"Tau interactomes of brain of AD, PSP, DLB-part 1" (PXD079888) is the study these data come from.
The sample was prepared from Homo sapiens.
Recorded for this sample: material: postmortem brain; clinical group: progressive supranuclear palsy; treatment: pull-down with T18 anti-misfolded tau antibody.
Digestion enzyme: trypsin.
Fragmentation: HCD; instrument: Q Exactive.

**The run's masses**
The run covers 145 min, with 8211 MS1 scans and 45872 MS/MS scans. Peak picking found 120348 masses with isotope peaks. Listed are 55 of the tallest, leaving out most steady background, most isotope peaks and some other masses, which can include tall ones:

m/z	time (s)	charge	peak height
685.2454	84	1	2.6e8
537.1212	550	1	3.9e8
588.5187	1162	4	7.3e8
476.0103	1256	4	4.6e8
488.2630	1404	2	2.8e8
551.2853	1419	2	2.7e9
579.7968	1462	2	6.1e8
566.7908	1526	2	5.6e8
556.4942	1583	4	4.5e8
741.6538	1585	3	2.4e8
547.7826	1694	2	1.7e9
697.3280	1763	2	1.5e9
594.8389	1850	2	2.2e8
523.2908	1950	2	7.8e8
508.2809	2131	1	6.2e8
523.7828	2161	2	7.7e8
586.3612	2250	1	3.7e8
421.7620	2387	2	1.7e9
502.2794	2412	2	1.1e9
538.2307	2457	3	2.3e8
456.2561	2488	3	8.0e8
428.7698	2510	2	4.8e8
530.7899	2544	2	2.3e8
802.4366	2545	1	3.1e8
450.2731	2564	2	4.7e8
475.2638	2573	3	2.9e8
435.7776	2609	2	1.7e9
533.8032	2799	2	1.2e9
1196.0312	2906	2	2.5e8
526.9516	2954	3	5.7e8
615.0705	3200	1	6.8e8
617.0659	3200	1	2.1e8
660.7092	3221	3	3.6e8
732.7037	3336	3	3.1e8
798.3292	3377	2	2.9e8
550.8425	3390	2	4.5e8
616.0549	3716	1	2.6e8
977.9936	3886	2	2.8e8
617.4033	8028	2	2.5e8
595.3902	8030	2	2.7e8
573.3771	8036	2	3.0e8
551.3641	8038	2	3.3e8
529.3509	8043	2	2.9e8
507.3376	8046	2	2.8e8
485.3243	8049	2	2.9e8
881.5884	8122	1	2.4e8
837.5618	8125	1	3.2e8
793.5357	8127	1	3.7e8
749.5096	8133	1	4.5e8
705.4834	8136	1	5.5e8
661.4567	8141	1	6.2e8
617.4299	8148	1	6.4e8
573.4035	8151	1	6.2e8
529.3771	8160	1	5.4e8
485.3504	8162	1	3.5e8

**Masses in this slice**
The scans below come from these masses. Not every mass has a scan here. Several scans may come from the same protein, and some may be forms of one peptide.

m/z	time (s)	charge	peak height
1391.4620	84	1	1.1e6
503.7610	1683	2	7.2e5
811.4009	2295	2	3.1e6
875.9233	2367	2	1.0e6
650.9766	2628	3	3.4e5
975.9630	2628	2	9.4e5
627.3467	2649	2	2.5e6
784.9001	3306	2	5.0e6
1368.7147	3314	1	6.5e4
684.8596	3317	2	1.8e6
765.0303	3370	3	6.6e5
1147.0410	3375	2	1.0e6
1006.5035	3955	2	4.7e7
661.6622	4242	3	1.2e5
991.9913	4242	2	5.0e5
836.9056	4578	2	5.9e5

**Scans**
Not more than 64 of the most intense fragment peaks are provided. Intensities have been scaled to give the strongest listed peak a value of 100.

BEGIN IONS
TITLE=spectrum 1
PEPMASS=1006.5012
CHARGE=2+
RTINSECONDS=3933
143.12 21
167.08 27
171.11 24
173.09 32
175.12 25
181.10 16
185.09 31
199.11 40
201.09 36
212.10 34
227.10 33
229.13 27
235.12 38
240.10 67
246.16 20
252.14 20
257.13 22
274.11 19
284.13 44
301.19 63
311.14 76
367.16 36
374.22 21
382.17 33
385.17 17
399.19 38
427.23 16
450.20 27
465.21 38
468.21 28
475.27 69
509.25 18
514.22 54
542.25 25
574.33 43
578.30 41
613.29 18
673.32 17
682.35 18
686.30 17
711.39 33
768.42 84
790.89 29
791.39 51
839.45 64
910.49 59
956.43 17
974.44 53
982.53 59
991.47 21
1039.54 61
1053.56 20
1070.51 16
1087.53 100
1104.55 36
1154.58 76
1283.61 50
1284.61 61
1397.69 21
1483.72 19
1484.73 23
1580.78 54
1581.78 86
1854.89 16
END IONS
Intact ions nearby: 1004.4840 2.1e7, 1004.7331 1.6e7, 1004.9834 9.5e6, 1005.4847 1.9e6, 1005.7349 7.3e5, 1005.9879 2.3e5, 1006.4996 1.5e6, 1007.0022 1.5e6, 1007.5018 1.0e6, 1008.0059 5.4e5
Call: [+57.0215]-STPTAEDVTAPLVDEGAPGK
Conf.: 0.30
Next best: other, probability 0.70
Protein: Microtubule-associated protein tau (MAPT, P10636), if the peptide is right
Annotated peaks: 301.19 = y3, 982.53 = y10, 1053.56 = y11, 673.32 = y7

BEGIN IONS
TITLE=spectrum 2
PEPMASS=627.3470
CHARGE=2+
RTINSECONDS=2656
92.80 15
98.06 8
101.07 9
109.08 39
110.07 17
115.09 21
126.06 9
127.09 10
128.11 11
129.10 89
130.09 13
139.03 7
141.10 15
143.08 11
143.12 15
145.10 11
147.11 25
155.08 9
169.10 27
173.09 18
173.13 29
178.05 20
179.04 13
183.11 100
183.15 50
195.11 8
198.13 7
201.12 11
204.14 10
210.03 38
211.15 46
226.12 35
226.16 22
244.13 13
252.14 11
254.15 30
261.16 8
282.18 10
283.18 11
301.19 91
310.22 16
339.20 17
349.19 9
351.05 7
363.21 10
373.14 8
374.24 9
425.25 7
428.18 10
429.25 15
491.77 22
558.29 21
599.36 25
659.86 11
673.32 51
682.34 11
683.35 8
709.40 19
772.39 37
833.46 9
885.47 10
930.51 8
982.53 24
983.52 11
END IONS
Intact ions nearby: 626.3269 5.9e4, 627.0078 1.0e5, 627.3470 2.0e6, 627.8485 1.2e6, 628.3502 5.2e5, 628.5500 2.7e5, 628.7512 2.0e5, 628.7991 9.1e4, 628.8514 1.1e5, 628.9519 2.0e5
Call: VTAPLVDEGAPGK
Conf.: 0.99
Protein: Microtubule-associated protein tau (MAPT, P10636)
Annotated peaks: 183.11 = b2-H2O, 301.19 = y3, 129.10 = y1-H2O, 673.32 = y7, 772.39 = y8, 226.12 = int GAP, 254.15 = b3-H2O, 173.13 = a2, 147.11 = y1, 982.53 = y10, 491.77 = y10 2+, 558.29 = y6, 310.22 = int PLV, 429.25 = y5, 130.09 = y1-NH3, 283.18 = y3-H2O, 201.12 = b2, 204.14 = y2, 885.47 = y9, 282.18 = int APL, 373.14 = int DEGA, 425.25 = int PLVD

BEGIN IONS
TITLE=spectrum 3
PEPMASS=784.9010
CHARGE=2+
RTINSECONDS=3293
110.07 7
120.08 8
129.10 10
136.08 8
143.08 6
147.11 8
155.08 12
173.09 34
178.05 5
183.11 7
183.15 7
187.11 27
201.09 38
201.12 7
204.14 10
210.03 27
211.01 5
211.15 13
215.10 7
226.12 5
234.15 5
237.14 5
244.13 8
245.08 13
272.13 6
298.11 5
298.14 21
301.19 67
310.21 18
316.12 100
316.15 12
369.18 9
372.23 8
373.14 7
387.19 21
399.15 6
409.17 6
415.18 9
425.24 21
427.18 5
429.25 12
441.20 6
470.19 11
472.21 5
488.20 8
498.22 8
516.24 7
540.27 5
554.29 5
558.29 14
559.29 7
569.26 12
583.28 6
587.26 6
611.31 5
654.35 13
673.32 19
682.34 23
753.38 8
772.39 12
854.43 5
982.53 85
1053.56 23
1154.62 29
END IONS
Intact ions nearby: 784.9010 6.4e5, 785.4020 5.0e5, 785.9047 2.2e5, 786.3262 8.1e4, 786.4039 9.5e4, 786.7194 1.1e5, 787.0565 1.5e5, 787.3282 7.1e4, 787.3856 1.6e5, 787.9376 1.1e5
Against scan 2, the neutral mass is about 315.11 Da heavier. Recurring here: that scan's y1, y2, y3, y5, y6, y7, y8 and y10. Shifted by that mass: scan 2's b2 to 516.24 (b5 here).
Call: AEDVTAPLVDEGAPGK
Conf.: 0.99
Protein: Microtubule-associated protein tau (MAPT, P10636)
Annotated peaks: 316.12 = b3, 982.53 = y10, 301.19 = y3, 201.09 = b2, 173.09 = a2, 1154.62 = y12, 187.11 = y2-NH3, 1053.56 = y11, 425.24 = int PLVD, 298.14 = int DVT-H2O, 387.19 = a4, 673.32 = y7, 310.21 = int PLV, 558.29 = y6, 245.08 = int ED, 211.15 = int PL, 316.15 = int DVT, 429.25 = y5, 155.08 = int PG, 569.26 = b6-H2O, 772.39 = y8, 204.14 = y2, 129.10 = y1-H2O, 415.18 = b4, 498.22 = b5-H2O, 147.11 = y1, 372.23 = y4, 201.12 = int VT, 183.15 = int PL-CO, 373.14 = int DEGA, 516.24 = b5, 183.11 = int VT-H2O, 215.10 = int DV, 587.26 = b6, 554.29 = int PLVDE, 226.12 = int GAP, 298.11 = b3-H2O

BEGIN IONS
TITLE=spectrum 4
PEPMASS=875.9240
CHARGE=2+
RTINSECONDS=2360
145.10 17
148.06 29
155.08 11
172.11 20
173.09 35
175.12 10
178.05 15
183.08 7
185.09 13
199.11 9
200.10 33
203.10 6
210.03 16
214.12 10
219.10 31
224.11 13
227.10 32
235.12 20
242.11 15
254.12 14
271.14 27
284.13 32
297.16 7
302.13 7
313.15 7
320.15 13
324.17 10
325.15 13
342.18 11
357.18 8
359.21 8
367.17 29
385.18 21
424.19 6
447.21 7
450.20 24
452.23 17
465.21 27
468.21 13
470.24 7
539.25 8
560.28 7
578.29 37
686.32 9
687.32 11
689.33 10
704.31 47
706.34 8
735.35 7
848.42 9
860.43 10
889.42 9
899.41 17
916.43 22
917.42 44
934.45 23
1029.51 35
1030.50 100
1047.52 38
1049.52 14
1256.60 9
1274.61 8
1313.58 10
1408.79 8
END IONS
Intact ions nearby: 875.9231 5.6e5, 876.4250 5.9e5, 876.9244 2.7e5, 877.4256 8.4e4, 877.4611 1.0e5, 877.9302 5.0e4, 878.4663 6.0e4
Call: QAAAQPHTEIPEGTTAE
Conf.: 0.99
Protein: Microtubule-associated protein tau (MAPT, P10636)
Annotated peaks: 1030.50 = b10-NH3, 704.31 = y7, 917.42 = b9-NH3, 1047.52 = b10, 578.29 = int PHTEI, 173.09 = int TA, 1029.51 = b10-H2O, 200.10 = b2, 227.10 = int PE, 284.13 = int PEG, 219.10 = y2, 148.06 = y1, 465.21 = int PHTE, 271.14 = b3, 934.45 = b9, 916.43 = b9-H2O, 385.18 = int PEGT, 172.11 = a2, 235.12 = int PH, 452.23 = b5-H2O, 145.10 = int TA-CO, 254.12 = b3-NH3, 325.15 = b4-NH3, 320.15 = y3, 185.09 = int TT-H2O, 155.08 = int TA-H2O, 687.32 = b7-NH3, 342.18 = b4, 214.12 = int AAA, 324.17 = b4-H2O, 1256.60 = b12-NH3, 199.11 = int PE-CO, 297.16 = int AQP, 302.13 = y3-H2O, 470.24 = b5, 183.08 = b2-NH3, 203.10 = int TT

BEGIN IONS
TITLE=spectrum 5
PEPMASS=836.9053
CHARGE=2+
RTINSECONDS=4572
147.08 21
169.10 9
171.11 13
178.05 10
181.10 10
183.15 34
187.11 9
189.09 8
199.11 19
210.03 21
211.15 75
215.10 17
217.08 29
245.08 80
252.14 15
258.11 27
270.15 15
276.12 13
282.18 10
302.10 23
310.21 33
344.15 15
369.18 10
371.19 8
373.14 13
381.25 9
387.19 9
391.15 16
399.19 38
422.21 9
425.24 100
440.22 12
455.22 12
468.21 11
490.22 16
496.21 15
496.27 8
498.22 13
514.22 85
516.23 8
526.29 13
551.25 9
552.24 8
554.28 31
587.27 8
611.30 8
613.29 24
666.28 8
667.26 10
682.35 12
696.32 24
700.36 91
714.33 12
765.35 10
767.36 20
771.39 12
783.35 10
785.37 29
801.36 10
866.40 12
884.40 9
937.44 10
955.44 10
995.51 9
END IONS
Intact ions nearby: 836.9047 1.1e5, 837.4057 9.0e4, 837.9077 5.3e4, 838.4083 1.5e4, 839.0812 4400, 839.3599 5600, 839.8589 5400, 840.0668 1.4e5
Call: STPTAEDVTAPLVDEGA
Conf.: 0.99
Protein: Microtubule-associated protein tau (MAPT, P10636)
Annotated peaks: 425.24 = int PLVD, 700.36 = y7, 514.22 = int PTAED, 399.19 = int PTAE, 310.21 = int PLV, 554.28 = int PLVDE, 258.11 = y3-H2O, 613.29 = int PTAEDV, 302.10 = int DEG, 147.08 = y2, 391.15 = y4, 490.22 = y5, 252.14 = int PTA-H2O, 270.15 = int PTA, 344.15 = int EDV, 373.14 = y4-H2O, 276.12 = y3, 771.39 = y8, 682.35 = y7-H2O, 440.22 = b5-H2O, 282.18 = int APL, 783.35 = b8-H2O, 955.44 = b10-H2O, 801.36 = b8, 369.18 = b4-H2O, 381.25 = int APLV, 884.40 = b9-H2O, 387.19 = b4, 371.19 = int TPTA, 189.09 = b2, 587.27 = b6

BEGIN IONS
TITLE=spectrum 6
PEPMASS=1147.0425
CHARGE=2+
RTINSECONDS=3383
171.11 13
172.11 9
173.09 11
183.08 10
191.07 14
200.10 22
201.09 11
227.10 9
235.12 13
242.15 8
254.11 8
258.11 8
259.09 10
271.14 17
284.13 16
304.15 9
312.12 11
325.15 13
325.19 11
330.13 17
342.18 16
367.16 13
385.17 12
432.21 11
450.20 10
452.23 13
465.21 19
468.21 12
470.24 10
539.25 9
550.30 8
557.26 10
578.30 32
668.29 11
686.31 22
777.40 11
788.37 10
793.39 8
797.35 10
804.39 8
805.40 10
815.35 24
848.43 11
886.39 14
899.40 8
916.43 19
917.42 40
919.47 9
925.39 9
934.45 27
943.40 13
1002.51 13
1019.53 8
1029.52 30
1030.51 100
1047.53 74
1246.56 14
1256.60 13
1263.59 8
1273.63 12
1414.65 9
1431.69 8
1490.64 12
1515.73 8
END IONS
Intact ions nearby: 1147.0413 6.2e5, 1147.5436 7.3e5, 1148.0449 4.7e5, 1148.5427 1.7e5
Against scan 4, the neutral mass is about 542.24 Da heavier. Shared peaks include that scan's b2, b3, b4, b5, b9 and b10. Moved by the same mass: that scan's y7 to 1246.56 (y13 here).
Call: QAAAQPHTEIPEGTTAEEAGIGD
Conf.: 0.99
Protein: Microtubule-associated protein tau (MAPT, P10636)
Annotated peaks: 1030.51 = b10-NH3, 1047.53 = b10, 917.42 = b9-NH3, 578.30 = int PHTEI, 1029.52 = b10-H2O, 934.45 = b9, 200.10 = b2, 465.21 = int PHTE, 916.43 = b9-H2O, 271.14 = b3, 330.13 = int AEE, 342.18 = b4, 284.13 = int PEG, 1246.56 = y13, 191.07 = y2, 235.12 = int PH, 1256.60 = b12-NH3, 171.11 = int GI, 452.23 = b5-H2O, 325.15 = b4-NH3, 385.17 = int PEGT, 1273.63 = b12, 201.09 = int AE, 432.21 = y5, 173.09 = int TA, 312.12 = int AEE-H2O, 259.09 = int EE, 470.24 = b5, 788.37 = b8-NH3, 183.08 = b2-NH3, 805.40 = b8, 557.26 = int PEGTTA, 1414.65 = b14-NH3, 227.10 = int PE, 304.15 = y3, 172.11 = a2, 258.11 = int EAG, 242.15 = int AGI, 1515.73 = b15-NH3, 1431.69 = b14, 1019.53 = a10, 254.11 = b3-NH3, 793.39 = b16-H2O 2+

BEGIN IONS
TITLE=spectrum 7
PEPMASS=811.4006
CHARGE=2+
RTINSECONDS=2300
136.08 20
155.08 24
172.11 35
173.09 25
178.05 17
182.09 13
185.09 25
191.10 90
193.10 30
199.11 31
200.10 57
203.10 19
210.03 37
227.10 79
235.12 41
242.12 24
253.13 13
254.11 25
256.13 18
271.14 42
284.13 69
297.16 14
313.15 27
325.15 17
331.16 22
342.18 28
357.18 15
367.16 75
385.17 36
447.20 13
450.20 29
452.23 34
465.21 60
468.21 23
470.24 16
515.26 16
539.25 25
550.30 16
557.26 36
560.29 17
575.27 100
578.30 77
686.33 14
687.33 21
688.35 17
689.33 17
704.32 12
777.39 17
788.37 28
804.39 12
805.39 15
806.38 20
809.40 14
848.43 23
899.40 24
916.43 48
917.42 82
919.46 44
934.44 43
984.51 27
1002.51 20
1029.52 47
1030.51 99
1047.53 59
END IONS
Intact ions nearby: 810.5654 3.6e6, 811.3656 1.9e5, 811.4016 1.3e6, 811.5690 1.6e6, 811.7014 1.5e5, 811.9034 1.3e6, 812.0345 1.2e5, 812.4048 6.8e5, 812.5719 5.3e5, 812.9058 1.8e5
Against scan 4, the neutral mass is about 129.05 Da lighter. Shared peaks include that scan's b2, b3, b4, b5, b9 and b10. Shifted by that mass: that scan's y3 to 191.10 (y2 here), y7 to 575.27 (y6 here).
Call: QAAAQPHTEIPEGTTA
Conf.: 0.99
Protein: Microtubule-associated protein tau (MAPT, P10636)
Annotated peaks: 575.27 = y6, 1030.51 = b10-NH3, 191.10 = y2, 917.42 = b9-NH3, 227.10 = int PE, 578.30 = int PHTEI, 284.13 = int PEG, 465.21 = int PHTE, 1047.53 = b10, 200.10 = b2, 916.43 = b9-H2O, 1029.52 = b10-H2O, 934.44 = b9, 271.14 = b3, 235.12 = int PH, 385.17 = int PEGT, 557.26 = y6-H2O, 172.11 = a2, 452.23 = b5-H2O, 199.11 = int PE-CO, 342.18 = b4, 788.37 = b8-NH3, 173.09 = y2-H2O, 185.09 = int TT-H2O, 254.11 = b3-NH3, 331.16 = y4-H2O, 203.10 = int TT, 325.15 = b4-NH3, 470.24 = b5, 515.26 = b10-H2O 2+, 297.16 = int AQP, 253.13 = b3-H2O, 182.09 = b2-H2O

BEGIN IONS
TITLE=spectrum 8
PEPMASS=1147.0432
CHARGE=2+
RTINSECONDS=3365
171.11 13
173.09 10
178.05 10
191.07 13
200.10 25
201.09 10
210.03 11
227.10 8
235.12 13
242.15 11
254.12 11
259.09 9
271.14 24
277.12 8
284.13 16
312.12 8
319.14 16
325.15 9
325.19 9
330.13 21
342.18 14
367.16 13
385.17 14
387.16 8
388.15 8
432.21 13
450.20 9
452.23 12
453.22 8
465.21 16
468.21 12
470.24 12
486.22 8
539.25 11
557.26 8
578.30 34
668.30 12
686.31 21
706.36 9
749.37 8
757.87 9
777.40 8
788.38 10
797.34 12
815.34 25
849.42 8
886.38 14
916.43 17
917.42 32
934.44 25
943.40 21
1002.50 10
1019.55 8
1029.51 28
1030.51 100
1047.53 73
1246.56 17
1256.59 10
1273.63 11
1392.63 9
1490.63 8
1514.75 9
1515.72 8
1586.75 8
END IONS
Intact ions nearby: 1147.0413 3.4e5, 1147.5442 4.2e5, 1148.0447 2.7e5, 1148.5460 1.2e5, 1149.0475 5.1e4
Same precursor as scan 6 and at about the same time. Shared peaks include that scan's b4, b5, b9, b10, b12, y2, y5 and y13.
Call: QAAAQPHTEIPEGTTAEEAGIGD
Conf.: 0.90
Protein: Microtubule-associated protein tau (MAPT, P10636)
Annotated peaks: 1030.51 = b10-NH3, 1047.53 = b10, 578.30 = int PHTEI, 917.42 = b9-NH3, 1029.51 = b10-H2O, 934.44 = b9, 200.10 = b2, 271.14 = b3, 330.13 = int AEE, 916.43 = b9-H2O, 1246.56 = y13, 465.21 = int PHTE, 284.13 = int PEG, 342.18 = b4, 385.17 = int PEGT, 171.11 = int GI, 191.07 = y2, 235.12 = int PH, 432.21 = y5, 452.23 = b5-H2O, 470.24 = b5, 254.12 = b3-NH3, 1273.63 = b12, 242.15 = int AGI, 1256.59 = b12-NH3, 788.38 = b8-NH3, 201.09 = int AE, 173.09 = int TA, 259.09 = int EE, 325.15 = b4-NH3, 757.87 = b15-H2O 2+, 1515.72 = b15-NH3, 557.26 = int PEGTTA, 227.10 = int PE, 387.16 = int EEAG, 1586.75 = b16-NH3, 312.12 = int AEE-H2O, 486.22 = int PEGTT

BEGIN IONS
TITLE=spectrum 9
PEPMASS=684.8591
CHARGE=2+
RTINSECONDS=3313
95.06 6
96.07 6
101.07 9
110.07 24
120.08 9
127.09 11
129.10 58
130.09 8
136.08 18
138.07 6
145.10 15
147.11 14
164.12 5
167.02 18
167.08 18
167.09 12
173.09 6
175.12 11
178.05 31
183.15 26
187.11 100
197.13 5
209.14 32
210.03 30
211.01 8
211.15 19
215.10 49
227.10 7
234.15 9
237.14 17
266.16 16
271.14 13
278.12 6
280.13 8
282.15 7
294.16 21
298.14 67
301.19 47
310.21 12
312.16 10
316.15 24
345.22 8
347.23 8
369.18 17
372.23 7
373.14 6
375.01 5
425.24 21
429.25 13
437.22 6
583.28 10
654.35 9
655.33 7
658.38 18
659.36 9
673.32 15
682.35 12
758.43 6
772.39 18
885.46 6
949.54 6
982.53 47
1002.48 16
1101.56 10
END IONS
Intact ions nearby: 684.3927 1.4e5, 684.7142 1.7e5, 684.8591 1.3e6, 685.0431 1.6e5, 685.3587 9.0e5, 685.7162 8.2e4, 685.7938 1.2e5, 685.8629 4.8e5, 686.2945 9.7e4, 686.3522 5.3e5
Compared with scan 2, the neutral mass is about 115.02 Da heavier. Recurring here: scan 2's y1, y3, y5, y7, y8, y9 and y10. Moved by the same mass: that scan's b2 to 316.15 (b3 here).
Call: DVTAPLVDEGAPGK
Conf.: 0.99
Protein: Microtubule-associated protein tau (MAPT, P10636)
Annotated peaks: 187.11 = a2, 298.14 = b3-H2O, 129.10 = y1-H2O, 215.10 = b2, 982.53 = y10, 301.19 = y3, 316.15 = b3, 425.24 = int PLVD, 772.39 = y8, 369.18 = b4-H2O, 673.32 = y7, 147.11 = y1, 429.25 = y5, 310.21 = int PLV, 130.09 = y1-NH3, 372.23 = y4, 885.46 = y9, 373.14 = int DEGA

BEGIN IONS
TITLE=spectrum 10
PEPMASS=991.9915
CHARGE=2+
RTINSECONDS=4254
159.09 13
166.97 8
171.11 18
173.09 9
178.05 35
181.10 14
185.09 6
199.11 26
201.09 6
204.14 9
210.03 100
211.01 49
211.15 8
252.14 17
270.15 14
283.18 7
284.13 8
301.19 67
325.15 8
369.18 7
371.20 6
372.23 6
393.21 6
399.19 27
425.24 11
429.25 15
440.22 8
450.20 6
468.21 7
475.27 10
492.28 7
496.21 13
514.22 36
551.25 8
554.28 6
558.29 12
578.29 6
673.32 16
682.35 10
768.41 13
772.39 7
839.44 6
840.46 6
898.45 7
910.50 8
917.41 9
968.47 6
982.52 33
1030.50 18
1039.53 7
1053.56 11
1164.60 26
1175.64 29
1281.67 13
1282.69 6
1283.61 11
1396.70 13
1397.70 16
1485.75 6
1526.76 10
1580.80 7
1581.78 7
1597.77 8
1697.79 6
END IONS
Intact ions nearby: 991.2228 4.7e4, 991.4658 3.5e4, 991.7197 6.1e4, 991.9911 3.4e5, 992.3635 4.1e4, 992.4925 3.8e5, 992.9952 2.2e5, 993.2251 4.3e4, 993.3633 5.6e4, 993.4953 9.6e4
Against scan 3, the neutral mass is about 414.18 Da heavier. Recurring here: scan 3's y3, y4, y5, y6, y7, y8, y10 and y11.
Call: STPTAEDVT[+27.9949]APLVDEGAPGK
Conf.: 0.90
Protein: Microtubule-associated protein tau (MAPT, P10636)
Annotated peaks: 301.19 = y3, 514.22 = int PTAED, 982.52 = y10, 399.19 = int PTAE, 1164.60 = y12-H2O, 252.14 = int PTA-H2O, 1397.70 = y14 iso1, 673.32 = y7, 429.25 = y5, 270.15 = int PTA, 1396.70 = y14, 1281.67 = y13, 558.29 = y6, 425.24 = int PLVD, 1053.56 = y11, 204.14 = y2, 440.22 = b5-H2O, 283.18 = y3-H2O, 772.39 = y8, 369.18 = b4-H2O, 372.23 = y4, 1697.79 = y17

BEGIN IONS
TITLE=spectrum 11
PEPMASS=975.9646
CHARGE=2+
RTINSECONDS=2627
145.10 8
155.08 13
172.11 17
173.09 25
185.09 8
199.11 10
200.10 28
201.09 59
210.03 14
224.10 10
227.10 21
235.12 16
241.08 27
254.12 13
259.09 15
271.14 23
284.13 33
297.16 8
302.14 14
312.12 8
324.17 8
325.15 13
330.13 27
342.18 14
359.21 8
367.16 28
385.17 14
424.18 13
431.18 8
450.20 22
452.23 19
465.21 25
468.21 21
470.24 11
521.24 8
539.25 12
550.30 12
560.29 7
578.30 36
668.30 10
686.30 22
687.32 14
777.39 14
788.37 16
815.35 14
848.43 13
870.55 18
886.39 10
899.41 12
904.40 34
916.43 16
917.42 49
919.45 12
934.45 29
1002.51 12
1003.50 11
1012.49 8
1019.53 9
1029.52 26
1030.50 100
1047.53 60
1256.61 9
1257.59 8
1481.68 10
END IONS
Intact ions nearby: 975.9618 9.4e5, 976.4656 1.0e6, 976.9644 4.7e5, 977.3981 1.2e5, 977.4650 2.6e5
Compared with scan 4, the neutral mass is about 200.08 Da heavier. The peaks in common include that scan's b2, b3, b4, b5, b9 and b10. Moved by the same mass: scan 4's y7 to 904.40 (y9 here).
Call: QAAAQPHTEIPEGTTAEEA
Conf.: 0.90
Protein: Microtubule-associated protein tau (MAPT, P10636)
Annotated peaks: 1030.50 = b10-NH3, 1047.53 = b10, 201.09 = y2-H2O, 917.42 = b9-NH3, 578.30 = int PHTEI, 904.40 = y9, 284.13 = int PEG, 934.45 = b9, 200.10 = b2, 241.08 = int EE-H2O, 330.13 = y3-H2O, 1029.52 = b10-H2O, 465.21 = int PHTE, 173.09 = int TA, 271.14 = b3, 227.10 = int PE, 452.23 = b5-H2O, 172.11 = a2, 916.43 = b9-H2O, 788.37 = b8-NH3, 235.12 = int PH, 259.09 = int EE, 687.32 = b7-NH3, 302.14 = int TAE, 385.17 = int PEGT, 342.18 = b4, 155.08 = int TA-H2O, 325.15 = b4-NH3, 254.12 = b3-NH3, 470.24 = b5, 1481.68 = y14, 199.11 = int PE-CO, 886.39 = y9-H2O, 1256.61 = b12-NH3, 1019.53 = a10, 297.16 = int AQP, 324.17 = b4-H2O, 431.18 = int TAEE, 145.10 = int TA-CO

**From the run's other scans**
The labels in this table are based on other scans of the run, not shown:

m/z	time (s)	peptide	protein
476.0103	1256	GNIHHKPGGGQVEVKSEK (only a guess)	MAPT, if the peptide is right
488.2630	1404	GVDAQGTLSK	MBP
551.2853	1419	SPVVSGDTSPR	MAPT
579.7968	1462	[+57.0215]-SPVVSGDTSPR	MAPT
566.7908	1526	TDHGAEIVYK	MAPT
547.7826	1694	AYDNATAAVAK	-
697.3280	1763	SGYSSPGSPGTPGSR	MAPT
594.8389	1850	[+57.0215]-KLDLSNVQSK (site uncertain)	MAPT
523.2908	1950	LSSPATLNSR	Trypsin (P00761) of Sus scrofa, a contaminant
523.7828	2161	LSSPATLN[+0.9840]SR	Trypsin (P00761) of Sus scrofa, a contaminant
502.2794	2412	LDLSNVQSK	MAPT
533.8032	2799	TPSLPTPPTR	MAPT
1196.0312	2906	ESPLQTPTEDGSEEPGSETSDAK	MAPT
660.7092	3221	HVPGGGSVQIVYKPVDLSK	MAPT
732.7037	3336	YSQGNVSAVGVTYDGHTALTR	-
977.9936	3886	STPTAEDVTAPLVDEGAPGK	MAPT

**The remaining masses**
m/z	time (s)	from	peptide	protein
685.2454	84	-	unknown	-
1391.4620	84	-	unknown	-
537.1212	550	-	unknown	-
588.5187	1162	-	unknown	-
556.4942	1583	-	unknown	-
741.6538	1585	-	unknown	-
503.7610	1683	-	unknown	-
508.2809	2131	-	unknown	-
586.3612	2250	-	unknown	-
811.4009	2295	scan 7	QAAAQPHTEIPEGTTA	MAPT
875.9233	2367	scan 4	QAAAQPHTEIPEGTTAE	MAPT
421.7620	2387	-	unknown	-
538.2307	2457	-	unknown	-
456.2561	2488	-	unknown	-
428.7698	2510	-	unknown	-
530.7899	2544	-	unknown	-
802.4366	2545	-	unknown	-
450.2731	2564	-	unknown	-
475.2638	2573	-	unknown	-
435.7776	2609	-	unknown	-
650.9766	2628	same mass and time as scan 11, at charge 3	QAAAQPHTEIPEGTTAEEA	MAPT
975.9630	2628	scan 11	QAAAQPHTEIPEGTTAEEA	MAPT
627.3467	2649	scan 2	VTAPLVDEGAPGK	MAPT
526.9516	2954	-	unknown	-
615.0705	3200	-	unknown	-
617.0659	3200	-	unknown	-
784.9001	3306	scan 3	AEDVTAPLVDEGAPGK	MAPT
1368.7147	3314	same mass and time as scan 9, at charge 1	DVTAPLVDEGAPGK	MAPT
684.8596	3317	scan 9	DVTAPLVDEGAPGK	MAPT
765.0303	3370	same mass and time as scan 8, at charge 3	QAAAQPHTEIPEGTTAEEAGIGD	MAPT
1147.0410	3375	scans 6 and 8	QAAAQPHTEIPEGTTAEEAGIGD	MAPT
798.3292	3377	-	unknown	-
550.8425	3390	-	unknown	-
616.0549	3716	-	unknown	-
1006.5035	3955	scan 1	[+57.0215]-STPTAEDVTAPLVDEGAPGK (only a guess)	MAPT, if the peptide is right
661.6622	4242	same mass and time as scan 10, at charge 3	STPTAEDVT[+27.9949]APLVDEGAPGK	MAPT
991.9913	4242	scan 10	STPTAEDVT[+27.9949]APLVDEGAPGK	MAPT
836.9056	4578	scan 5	STPTAEDVTAPLVDEGA	MAPT
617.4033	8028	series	likely a PEG-type polymer or detergent, one of a series with steps of C2H4O	-
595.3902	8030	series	likely a PEG-type polymer or detergent, one of a series with steps of C2H4O	-
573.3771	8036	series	likely a PEG-type polymer or detergent, one of a series with steps of C2H4O	-
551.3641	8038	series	likely a PEG-type polymer or detergent, one of a series with steps of C2H4O	-
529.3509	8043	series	likely a PEG-type polymer or detergent, one of a series with steps of C2H4O	-
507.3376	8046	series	likely a PEG-type polymer or detergent, one of a series with steps of C2H4O	-
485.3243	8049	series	likely a PEG-type polymer or detergent, one of a series with steps of C2H4O	-
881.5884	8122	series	likely a PEG-type polymer or detergent, one of a series with steps of C2H4O	-
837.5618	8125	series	likely a PEG-type polymer or detergent, one of a series with steps of C2H4O	-
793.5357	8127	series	likely a PEG-type polymer or detergent, one of a series with steps of C2H4O	-
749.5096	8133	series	likely a PEG-type polymer or detergent, one of a series with steps of C2H4O	-
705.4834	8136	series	likely a PEG-type polymer or detergent, one of a series with steps of C2H4O	-
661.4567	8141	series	likely a PEG-type polymer or detergent, one of a series with steps of C2H4O	-
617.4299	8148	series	likely a PEG-type polymer or detergent, one of a series with steps of C2H4O	-
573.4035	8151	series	likely a PEG-type polymer or detergent, one of a series with steps of C2H4O	-
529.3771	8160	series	likely a PEG-type polymer or detergent, one of a series with steps of C2H4O	-
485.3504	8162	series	likely a PEG-type polymer or detergent, one of a series with steps of C2H4O	-

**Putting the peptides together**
- Scans 2, 3, 4, 5, 6, 7, 8, 9, 10 and 11: 9 peptides of Microtubule-associated protein tau (MAPT, P10636). These scans cover residues 68-110 of its 758 residues. Scan 1 may belong here too.